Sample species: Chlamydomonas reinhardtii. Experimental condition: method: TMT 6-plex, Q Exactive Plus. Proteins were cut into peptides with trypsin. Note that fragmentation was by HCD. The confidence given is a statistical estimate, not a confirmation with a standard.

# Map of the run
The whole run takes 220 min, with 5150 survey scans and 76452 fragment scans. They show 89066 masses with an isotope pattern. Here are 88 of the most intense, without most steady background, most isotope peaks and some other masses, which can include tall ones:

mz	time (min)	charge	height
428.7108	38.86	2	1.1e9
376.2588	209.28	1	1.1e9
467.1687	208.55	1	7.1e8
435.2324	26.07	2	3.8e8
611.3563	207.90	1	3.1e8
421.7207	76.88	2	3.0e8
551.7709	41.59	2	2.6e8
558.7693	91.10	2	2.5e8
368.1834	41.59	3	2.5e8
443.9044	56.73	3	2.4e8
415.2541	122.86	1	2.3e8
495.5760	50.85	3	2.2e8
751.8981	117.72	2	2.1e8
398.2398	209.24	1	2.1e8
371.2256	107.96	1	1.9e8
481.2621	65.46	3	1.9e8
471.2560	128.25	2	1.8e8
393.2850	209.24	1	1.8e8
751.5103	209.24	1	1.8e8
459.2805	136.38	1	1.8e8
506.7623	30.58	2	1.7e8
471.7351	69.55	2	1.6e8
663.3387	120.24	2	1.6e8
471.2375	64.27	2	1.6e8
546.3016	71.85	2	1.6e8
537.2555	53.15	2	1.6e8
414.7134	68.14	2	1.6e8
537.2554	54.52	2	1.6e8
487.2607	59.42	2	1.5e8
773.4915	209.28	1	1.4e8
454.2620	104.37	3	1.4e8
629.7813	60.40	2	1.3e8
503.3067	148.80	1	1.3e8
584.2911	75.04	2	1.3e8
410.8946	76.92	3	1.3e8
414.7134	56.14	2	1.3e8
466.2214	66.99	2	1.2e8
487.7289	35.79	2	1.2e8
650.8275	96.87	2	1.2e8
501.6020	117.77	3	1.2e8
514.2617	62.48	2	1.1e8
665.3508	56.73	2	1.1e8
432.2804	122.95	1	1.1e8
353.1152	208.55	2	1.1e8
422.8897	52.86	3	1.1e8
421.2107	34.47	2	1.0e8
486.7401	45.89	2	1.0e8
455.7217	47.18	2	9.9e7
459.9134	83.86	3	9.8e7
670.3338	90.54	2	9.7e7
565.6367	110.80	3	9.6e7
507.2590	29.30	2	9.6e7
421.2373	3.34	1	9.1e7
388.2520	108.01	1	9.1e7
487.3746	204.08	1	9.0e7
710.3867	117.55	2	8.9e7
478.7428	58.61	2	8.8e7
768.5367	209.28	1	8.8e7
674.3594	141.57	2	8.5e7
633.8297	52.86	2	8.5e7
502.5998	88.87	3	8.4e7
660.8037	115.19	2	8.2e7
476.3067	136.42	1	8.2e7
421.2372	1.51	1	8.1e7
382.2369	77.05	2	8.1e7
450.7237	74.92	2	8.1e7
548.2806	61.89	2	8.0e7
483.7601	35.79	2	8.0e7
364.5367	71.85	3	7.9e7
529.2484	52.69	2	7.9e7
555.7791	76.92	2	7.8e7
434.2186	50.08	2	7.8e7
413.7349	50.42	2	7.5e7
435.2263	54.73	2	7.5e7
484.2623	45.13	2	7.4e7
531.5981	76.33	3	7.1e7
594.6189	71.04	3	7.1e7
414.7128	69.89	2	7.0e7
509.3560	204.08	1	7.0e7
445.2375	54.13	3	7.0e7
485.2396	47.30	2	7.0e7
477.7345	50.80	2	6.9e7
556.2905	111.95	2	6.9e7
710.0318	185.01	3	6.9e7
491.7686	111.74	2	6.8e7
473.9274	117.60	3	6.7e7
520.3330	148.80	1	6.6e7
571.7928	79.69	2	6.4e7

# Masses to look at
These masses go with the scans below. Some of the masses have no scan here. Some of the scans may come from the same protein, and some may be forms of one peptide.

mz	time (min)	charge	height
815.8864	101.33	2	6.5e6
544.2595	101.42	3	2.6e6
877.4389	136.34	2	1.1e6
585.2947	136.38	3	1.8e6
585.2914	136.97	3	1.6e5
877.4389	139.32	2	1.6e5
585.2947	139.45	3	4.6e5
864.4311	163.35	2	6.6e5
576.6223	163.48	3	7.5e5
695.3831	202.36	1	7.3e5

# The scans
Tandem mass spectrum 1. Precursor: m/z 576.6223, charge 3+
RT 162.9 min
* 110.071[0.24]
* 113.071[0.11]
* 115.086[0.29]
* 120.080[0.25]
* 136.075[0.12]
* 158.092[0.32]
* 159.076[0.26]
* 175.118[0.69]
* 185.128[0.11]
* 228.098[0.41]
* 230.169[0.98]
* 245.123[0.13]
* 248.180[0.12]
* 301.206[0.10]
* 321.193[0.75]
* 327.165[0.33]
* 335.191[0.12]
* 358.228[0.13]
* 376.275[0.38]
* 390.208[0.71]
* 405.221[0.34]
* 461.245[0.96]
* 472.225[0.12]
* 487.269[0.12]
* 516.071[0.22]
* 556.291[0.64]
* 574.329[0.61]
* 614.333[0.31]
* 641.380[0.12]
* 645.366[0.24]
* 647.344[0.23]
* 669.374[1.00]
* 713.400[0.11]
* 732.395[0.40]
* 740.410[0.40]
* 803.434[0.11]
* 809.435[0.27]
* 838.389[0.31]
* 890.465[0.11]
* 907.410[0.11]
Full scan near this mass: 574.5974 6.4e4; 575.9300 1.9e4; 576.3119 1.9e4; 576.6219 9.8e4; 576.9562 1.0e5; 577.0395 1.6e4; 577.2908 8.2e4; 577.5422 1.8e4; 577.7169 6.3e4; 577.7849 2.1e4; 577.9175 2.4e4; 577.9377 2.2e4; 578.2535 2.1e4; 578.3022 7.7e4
Fragment annotation: {"y1 +R": 175.118, "y4 +GAS": 390.208, "y5 +A": 461.245, "y6 +L": 574.329, "y7 +A": 645.366, "y8 +S": 732.395, "y9 +A": 803.434, "y10 +S": 890.465, "b1 +(tmt)-Q": 358.228, "b2 +E": 487.269, "b5 +S(ph)LA": 838.389, "y1-NH3": 158.092, "y2-NH3": 245.123, "b3-H3PO4": 556.291, "b4-H3PO4": 669.374, "b5-H3PO4": 740.410, "b6-H2O": 907.410, "int(AS)": 159.076, "int(LA)": 185.128, "intact tag": 230.169}
Putative peptide: (tmt)-QES(ph)LASASALAGASR
Posterior probability: 0.99

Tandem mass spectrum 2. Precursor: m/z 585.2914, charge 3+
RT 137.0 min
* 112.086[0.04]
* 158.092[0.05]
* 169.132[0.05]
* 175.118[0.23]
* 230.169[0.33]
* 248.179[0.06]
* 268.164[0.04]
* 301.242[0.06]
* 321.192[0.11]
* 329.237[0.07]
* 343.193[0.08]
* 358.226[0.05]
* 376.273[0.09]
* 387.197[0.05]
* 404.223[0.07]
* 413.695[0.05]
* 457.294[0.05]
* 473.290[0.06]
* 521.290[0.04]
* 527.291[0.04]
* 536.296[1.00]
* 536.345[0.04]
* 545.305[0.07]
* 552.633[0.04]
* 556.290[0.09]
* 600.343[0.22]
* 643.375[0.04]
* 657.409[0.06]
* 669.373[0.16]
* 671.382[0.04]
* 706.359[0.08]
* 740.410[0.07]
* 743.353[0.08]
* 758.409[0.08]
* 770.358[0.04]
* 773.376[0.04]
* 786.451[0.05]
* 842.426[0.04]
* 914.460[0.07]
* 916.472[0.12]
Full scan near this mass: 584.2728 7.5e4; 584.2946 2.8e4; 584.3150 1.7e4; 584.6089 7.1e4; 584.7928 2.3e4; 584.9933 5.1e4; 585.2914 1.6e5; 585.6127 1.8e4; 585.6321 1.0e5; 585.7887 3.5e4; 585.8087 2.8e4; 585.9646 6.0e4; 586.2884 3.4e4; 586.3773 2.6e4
Fragment annotation: {"y1 +R": 175.118, "y4 +AAS": 404.223, "y6 +PV": 600.343, "y7 +A": 671.382, "y8 +S": 758.409, "y10 +SA": 916.472, "b1 +(tmt)-Q": 358.226, "y1-NH3": 158.092, "y4-NH3": 387.197, "b3-H3PO4": 556.290, "b4-H3PO4": 669.373, "b5-H3PO4": 740.410, "precursor-H3PO4^3": 552.633, "int(APV)": 268.164, "int(LASA)": 343.193, "imm(R-NH3)": 112.086, "intact tag": 230.169}
Putative peptide: (tmt)-QES(ph)LASASAPVAASR
Posterior probability: 0.90

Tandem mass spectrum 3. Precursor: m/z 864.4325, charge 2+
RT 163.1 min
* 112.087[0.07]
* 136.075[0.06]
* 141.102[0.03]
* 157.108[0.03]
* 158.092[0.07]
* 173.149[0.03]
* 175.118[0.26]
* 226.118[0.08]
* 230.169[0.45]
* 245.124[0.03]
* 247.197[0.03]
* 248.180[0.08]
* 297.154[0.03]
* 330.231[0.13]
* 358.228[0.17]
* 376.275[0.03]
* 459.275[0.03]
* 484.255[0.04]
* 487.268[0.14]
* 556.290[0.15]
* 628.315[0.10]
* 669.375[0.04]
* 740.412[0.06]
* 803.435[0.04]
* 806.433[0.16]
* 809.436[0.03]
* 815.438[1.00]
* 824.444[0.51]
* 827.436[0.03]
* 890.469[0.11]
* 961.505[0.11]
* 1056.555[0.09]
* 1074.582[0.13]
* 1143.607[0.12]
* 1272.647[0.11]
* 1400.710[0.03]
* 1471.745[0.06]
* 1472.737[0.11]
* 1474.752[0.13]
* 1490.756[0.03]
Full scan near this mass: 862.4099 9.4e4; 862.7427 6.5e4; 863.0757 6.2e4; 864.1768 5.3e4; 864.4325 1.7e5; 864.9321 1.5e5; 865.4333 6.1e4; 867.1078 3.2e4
Same neutral mass as scan 1, in a different charge state and at about the same time. Recurring here: that scan's b1, b2, y1, y9 and y10.
Fragment annotation: {"y1 +R": 175.118, "y9": 803.435, "y10 +S": 890.469, "y11 +A": 961.505, "y12 +L": 1074.582, "b1 +(tmt)-Q": 358.228, "b2 +E": 487.268, "y1-H2O": 157.108, "y1-NH3": 158.092, "y2-NH3": 245.124, "y13-H3PO4": 1143.607, "y14-H3PO4": 1272.647, "b3-H3PO4": 556.290, "b4-H3PO4": 669.375, "b5-H3PO4": 740.412, "b6-H3PO4": 827.436, "b9-H3PO4": 1056.555, "a1": 330.231, "a2": 459.275, "precursor-H3PO4^2": 815.438, "imm(R-NH3)": 112.087, "intact tag": 230.169}
Putative peptide: (tmt)-QES(ph)LASASALAGASR
Posterior probability: 0.99

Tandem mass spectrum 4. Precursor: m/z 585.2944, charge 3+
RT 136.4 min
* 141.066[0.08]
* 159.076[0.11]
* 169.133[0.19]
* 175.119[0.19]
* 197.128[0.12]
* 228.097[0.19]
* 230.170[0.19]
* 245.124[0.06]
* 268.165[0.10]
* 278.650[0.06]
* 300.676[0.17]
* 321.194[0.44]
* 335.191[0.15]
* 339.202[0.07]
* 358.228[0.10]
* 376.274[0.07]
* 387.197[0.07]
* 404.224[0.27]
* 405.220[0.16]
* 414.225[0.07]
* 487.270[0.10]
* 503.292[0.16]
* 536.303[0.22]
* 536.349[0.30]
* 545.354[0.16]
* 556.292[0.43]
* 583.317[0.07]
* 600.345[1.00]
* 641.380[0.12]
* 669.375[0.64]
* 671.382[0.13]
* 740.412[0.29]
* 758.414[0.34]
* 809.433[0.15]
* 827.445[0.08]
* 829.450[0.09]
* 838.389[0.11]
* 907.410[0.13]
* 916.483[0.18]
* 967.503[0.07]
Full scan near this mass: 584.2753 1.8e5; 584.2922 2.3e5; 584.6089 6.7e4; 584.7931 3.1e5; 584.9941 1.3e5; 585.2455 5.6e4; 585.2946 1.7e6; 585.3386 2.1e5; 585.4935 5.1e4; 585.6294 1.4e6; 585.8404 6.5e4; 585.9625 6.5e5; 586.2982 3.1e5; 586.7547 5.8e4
Same precursor as scan 2. Shared peaks include scan 2's b1, y1, y4, y6, y7, y8 and y10.
Fragment annotation: {"y1 +R": 175.119, "y4 +AAS": 404.224, "y5 +V": 503.292, "y6 +P": 600.345, "y6^2": 300.676, "y7 +A": 671.382, "y8 +S": 758.414, "y9 +A": 829.450, "y10 +S": 916.483, "b1 +(tmt)-Q": 358.228, "b2 +E": 487.270, "b5 +S(ph)LA": 838.389, "y2-NH3": 245.124, "y4-NH3": 387.197, "y6-NH3": 583.317, "b3-H3PO4": 556.292, "b4-H3PO4": 669.375, "b5-H3PO4": 740.412, "b6-H3PO4": 827.445, "b6-H2O": 907.410, "int(AS-H2O)": 141.066, "int(AS)": 159.076, "int(PV-CO)": 169.133, "int(PV)": 197.128, "int(APV)": 268.165, "int(APVA)": 339.202, "intact tag": 230.170}
Putative peptide: (tmt)-QES(ph)LASASAPVAASR
Posterior probability: 0.99

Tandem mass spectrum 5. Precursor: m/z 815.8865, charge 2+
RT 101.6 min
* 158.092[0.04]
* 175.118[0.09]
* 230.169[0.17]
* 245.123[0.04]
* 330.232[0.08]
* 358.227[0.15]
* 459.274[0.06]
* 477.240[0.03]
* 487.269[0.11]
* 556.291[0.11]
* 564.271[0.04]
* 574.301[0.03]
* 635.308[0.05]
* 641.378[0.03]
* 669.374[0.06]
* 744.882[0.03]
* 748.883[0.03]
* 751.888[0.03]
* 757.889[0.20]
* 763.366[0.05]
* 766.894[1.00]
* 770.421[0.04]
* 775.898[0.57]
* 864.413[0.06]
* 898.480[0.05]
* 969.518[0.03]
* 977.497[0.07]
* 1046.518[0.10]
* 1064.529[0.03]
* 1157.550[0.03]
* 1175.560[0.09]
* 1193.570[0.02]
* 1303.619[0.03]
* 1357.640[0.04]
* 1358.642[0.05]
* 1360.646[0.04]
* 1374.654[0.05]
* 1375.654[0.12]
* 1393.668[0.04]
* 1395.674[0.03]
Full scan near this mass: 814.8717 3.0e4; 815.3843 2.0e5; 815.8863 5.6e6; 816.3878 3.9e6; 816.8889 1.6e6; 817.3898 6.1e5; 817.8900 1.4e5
Fragment annotation: {"y1 +R": 175.118, "y5": 477.240, "y6 +S": 564.271, "y7 +A": 635.308, "y8 +Q": 763.366, "y9 +T": 864.413, "y10 +L": 977.497, "b1 +(tmt)-Q": 358.227, "b2 +E": 487.269, "y1-NH3": 158.092, "y2-NH3": 245.123, "y11-H3PO4": 1046.518, "y12-H3PO4": 1175.560, "b3-H3PO4": 556.291, "b4-H3PO4": 669.374, "b5-H3PO4": 770.421, "b6-H3PO4": 898.480, "b7-H3PO4": 969.518, "a1": 330.232, "a2": 459.274, "precursor-H3PO4^2": 766.894, "intact tag": 230.169}
Putative peptide: (tmt)-QES(ph)LTQASGSASR
Posterior probability: 0.99

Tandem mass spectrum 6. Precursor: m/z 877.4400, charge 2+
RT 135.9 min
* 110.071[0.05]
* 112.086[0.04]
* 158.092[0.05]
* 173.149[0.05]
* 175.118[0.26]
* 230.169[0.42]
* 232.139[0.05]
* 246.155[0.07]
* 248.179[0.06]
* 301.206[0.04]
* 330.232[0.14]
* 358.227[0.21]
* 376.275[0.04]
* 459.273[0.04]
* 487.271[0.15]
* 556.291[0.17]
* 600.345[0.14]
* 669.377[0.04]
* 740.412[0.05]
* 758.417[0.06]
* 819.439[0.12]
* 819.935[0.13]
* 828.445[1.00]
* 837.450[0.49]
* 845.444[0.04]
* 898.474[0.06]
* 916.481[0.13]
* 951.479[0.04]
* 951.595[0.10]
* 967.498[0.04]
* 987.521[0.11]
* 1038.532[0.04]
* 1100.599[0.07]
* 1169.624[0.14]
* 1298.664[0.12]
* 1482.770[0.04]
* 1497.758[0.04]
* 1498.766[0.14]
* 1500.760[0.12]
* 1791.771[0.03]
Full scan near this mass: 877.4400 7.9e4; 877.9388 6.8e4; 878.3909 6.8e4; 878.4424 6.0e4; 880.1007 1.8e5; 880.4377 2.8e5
Same neutral mass as scan 4, at another charge. Recurring here: that scan's b1, b2, y1, y6, y8 and y10.
Fragment annotation: {"y1 +R": 175.118, "y6": 600.345, "y8 +SA": 758.417, "y10 +SA": 916.481, "y11 +A": 987.521, "y12 +L": 1100.599, "b1 +(tmt)-Q": 358.227, "b2 +E": 487.271, "y1-NH3": 158.092, "y13-H3PO4": 1169.624, "y14-H3PO4": 1298.664, "b3-H3PO4": 556.291, "b4-H3PO4": 669.377, "b5-H3PO4": 740.412, "b7-H3PO4": 898.474, "a1": 330.232, "a2": 459.273, "precursor-H3PO4^2": 828.445, "imm(R-NH3)": 112.086, "intact tag": 230.169}
Putative peptide: (tmt)-QES(ph)LASASAPVAASR
Posterior probability: 0.98

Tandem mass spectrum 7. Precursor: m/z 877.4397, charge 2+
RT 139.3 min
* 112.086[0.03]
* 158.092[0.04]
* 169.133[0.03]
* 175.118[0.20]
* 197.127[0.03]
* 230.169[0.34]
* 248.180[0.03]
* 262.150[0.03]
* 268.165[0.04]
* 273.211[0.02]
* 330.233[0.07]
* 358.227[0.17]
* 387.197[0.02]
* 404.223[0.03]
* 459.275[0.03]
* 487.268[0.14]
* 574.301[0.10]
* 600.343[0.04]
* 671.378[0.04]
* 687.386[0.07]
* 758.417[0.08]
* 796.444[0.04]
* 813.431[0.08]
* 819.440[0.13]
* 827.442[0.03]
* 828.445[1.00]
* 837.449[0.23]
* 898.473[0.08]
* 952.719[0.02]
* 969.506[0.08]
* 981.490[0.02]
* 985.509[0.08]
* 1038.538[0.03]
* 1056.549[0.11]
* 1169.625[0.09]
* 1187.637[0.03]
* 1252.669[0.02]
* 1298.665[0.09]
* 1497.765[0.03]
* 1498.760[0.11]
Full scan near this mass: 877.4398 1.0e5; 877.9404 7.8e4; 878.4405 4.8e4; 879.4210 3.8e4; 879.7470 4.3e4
Same precursor as scan 6, but 3 min later. A modification may sit on another residue here, which would move the fragments between the two sites. Recurring here: scan 6's b1, b2, y1 and y6.
Fragment annotation: {"y1 +R": 175.118, "y2 +S": 262.150, "y4 +AA": 404.223, "y6 +PV": 600.343, "y7 +A": 671.378, "b1 +(tmt)-Q": 358.227, "b2 +E": 487.268, "b3 +S": 574.301, "b4 +L": 687.386, "b5 +A": 758.417, "y1-NH3": 158.092, "y4-NH3": 387.197, "y11-H3PO4": 969.506, "y13-H3PO4": 1169.625, "y14-H3PO4": 1298.665, "b6-H2O": 827.442, "b7-H2O": 898.473, "b8-H3PO4": 985.509, "b9-H3PO4": 1056.549, "b11-H3PO4": 1252.669, "a1": 330.233, "a2": 459.275, "precursor-H3PO4^2": 828.445, "int(PV-CO)": 169.133, "int(PV)": 197.127, "int(APV)": 268.165, "imm(R-NH3)": 112.086, "intact tag": 230.169}
Putative peptide: (tmt)-QESLASAS(ph)APVAASR
Posterior probability: 0.55
Lower-ranked matches: (tmt)-QESLAS(ph)ASAPVAASR (0.40)

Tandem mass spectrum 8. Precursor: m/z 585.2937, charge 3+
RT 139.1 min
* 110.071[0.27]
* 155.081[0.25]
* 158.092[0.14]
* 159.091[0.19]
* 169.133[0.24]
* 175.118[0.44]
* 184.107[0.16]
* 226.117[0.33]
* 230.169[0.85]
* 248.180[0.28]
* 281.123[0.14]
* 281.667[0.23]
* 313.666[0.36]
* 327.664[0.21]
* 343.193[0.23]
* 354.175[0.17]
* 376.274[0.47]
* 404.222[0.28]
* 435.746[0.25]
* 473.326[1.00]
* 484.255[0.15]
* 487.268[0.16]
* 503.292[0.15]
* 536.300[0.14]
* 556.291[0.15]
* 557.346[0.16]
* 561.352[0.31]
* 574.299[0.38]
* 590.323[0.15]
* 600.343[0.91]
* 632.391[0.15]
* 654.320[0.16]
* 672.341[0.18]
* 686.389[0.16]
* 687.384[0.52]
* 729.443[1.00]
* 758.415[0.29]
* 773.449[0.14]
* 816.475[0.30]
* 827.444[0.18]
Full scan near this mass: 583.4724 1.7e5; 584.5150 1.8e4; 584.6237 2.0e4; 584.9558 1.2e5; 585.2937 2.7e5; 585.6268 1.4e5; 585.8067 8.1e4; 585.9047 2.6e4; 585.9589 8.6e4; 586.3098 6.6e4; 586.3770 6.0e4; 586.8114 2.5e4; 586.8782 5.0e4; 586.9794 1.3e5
Same precursor as scan 4, but 3 min later. A modification may sit on another residue here, which would move the fragments between the two sites. Recurring here: that scan's b2, y1, y4, y5 and y6.
Fragment annotation: {"y1 +R": 175.118, "y4 +AAS": 404.222, "y5 +V": 503.292, "y6 +P": 600.343, "b2 +(tmt)-QE": 487.268, "b3 +S": 574.299, "b4 +L": 687.384, "b5 +A": 758.415, "y1-NH3": 158.092, "b3-H2O": 556.291, "b6-H2O": 827.444, "int(LASA)": 343.193, "intact tag": 230.169}
Putative peptide: (tmt)-QESLASAS(ph)APVAASR
Posterior probability: 0.60
Lower-ranked matches: (tmt)-QESLAS(ph)ASAPVAASR (0.40)

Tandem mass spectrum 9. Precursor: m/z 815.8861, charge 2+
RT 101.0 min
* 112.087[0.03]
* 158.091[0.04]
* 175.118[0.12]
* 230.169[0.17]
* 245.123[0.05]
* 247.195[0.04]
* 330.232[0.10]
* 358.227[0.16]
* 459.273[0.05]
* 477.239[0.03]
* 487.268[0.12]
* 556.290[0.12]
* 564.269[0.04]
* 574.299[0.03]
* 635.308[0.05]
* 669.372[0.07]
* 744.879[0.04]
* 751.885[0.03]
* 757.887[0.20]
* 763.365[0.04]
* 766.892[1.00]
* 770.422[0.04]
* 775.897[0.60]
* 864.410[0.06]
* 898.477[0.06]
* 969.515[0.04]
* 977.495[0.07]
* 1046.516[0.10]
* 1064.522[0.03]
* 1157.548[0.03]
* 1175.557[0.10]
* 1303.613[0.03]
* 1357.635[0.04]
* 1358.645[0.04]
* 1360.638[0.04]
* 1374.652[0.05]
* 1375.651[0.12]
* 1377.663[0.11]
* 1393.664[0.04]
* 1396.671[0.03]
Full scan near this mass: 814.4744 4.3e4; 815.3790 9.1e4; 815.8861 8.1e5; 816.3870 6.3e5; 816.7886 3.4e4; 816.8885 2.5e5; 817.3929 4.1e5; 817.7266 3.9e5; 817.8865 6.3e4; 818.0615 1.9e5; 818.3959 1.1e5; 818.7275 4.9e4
Same precursor as scan 5. Recurring here: scan 5's b2, y1, y5, y6, y7, y8, y9 and y10.
Fragment annotation: {"y1 +R": 175.118, "y5": 477.239, "y6 +S": 564.269, "y7 +A": 635.308, "y8 +Q": 763.365, "y9 +T": 864.410, "y10 +L": 977.495, "b1 +(tmt)-Q": 358.227, "b2 +E": 487.268, "y1-NH3": 158.091, "y2-NH3": 245.123, "y11-H3PO4": 1046.516, "y12-H3PO4": 1175.557, "b3-H3PO4": 556.290, "b4-H3PO4": 669.372, "b5-H3PO4": 770.422, "b6-H3PO4": 898.477, "b7-H3PO4": 969.515, "a1": 330.232, "a2": 459.273, "precursor-H3PO4^2": 766.892, "imm(R-NH3)": 112.087, "intact tag": 230.169}
Putative peptide: (tmt)-QES(ph)LTQASGSASR
Posterior probability: 0.99

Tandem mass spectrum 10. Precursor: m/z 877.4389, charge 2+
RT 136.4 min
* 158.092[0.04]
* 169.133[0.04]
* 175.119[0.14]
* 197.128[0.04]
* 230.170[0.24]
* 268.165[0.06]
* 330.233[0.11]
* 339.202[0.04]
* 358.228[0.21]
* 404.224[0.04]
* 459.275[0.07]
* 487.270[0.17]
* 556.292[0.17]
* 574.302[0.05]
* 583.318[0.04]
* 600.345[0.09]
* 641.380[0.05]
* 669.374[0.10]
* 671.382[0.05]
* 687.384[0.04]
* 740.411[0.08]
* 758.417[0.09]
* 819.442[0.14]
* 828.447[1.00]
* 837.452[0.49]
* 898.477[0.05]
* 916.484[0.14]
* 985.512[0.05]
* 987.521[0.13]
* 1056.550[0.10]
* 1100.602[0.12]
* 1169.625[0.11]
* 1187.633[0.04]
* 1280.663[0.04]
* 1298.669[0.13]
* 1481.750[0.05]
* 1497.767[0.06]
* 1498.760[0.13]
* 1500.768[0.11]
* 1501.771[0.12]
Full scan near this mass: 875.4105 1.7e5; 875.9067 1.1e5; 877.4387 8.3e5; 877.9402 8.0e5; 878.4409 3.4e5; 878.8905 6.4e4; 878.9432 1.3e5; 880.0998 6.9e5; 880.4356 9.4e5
Same neutral mass as scan 4, in a different charge state and at about the same time. Recurring here: that scan's b1, b2, y1, y4, y6, y7, y8 and y10.
Fragment annotation: {"y1 +R": 175.119, "y4 +AAS": 404.224, "y6 +PV": 600.345, "y7 +A": 671.382, "y8 +S": 758.417, "y10 +SA": 916.484, "y11 +A": 987.521, "y12 +L": 1100.602, "b1 +(tmt)-Q": 358.228, "b2 +E": 487.270, "y1-NH3": 158.092, "y6-NH3": 583.318, "y13-H3PO4": 1169.625, "y14-H3PO4": 1298.669, "b3-H3PO4": 556.292, "b4-H3PO4": 669.374, "b5-H3PO4": 740.411, "b7-H3PO4": 898.477, "b8-H3PO4": 985.512, "b9-H3PO4": 1056.550, "a1": 330.233, "a2": 459.275, "precursor-H3PO4^2": 828.447, "int(PV-CO)": 169.133, "int(PV)": 197.128, "int(APV)": 268.165, "int(APVA)": 339.202, "intact tag": 230.170}
Putative peptide: (tmt)-QES(ph)LASASAPVAASR
Posterior probability: 0.99

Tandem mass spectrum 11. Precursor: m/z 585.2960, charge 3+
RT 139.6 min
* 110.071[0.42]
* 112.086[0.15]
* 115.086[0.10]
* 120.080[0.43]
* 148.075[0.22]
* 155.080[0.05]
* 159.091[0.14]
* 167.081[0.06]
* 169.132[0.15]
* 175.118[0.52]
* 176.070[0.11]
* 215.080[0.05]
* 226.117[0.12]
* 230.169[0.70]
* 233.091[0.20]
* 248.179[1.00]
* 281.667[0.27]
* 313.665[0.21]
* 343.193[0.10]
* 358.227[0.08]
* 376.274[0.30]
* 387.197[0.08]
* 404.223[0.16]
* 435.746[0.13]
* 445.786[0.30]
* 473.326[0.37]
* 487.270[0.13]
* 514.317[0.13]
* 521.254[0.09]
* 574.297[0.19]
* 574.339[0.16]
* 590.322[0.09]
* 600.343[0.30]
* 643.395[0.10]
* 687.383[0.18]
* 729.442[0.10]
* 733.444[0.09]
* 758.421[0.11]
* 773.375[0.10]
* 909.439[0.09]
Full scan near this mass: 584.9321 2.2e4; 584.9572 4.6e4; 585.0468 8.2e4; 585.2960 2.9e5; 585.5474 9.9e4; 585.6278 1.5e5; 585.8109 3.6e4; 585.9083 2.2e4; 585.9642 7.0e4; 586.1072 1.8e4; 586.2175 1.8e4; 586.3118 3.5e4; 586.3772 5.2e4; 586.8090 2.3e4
The same neutral mass as scan 6, in a different charge state, but 4 min later. A modification may sit on another residue here, which would move the fragments between the two sites. Shared peaks include that scan's b1, b2, y1 and y6.
Fragment annotation: {"y1 +R": 175.118, "y4 +AAS": 404.223, "y6 +PV": 600.343, "b1 +(tmt)-Q": 358.227, "b2 +E": 487.270, "b3 +S": 574.297, "b4 +L": 687.383, "b5 +A": 758.421, "y4-NH3": 387.197, "int(LASA)": 343.193, "imm(R-NH3)": 112.086, "intact tag": 230.169}
Putative peptide: (tmt)-QESLASAS(ph)APVAASR
Posterior probability: 0.85
Lower-ranked matches: (tmt)-QESLAS(ph)ASAPVAASR (0.15)

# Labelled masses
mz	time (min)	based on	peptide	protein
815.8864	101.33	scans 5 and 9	(tmt)-QES(ph)LTQASGSASR	Uncharacterized protein (A0A2K3CUY1)
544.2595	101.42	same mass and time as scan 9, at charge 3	(tmt)-QES(ph)LTQASGSASR	Uncharacterized protein (A0A2K3CUY1)
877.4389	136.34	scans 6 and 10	(tmt)-QES(ph)LASASAPVAASR	Uncharacterized protein (A0A2K3CUY1)
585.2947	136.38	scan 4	(tmt)-QES(ph)LASASAPVAASR	Uncharacterized protein (A0A2K3CUY1)
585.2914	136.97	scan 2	(tmt)-QES(ph)LASASAPVAASR	Uncharacterized protein (A0A2K3CUY1)
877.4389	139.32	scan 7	(tmt)-QESLASAS(ph)APVAASR (site uncertain)	Uncharacterized protein (A0A2K3CUY1)
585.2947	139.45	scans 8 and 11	(tmt)-QESLASAS(ph)APVAASR (site uncertain)	Uncharacterized protein (A0A2K3CUY1)
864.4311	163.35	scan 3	(tmt)-QES(ph)LASASALAGASR	Uncharacterized protein (A0A2K3CUY1)
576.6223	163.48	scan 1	(tmt)-QES(ph)LASASALAGASR	Uncharacterized protein (A0A2K3CUY1)
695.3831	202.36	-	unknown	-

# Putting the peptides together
- Scans 1, 2, 3, 4, 5, 6, 7, 8, 9, 10 and 11: 3 peptides of Uncharacterized protein (CHLRE_16g682850v5, A0A2K3CUY1). These scans cover residues 561-603 of its 864 residues.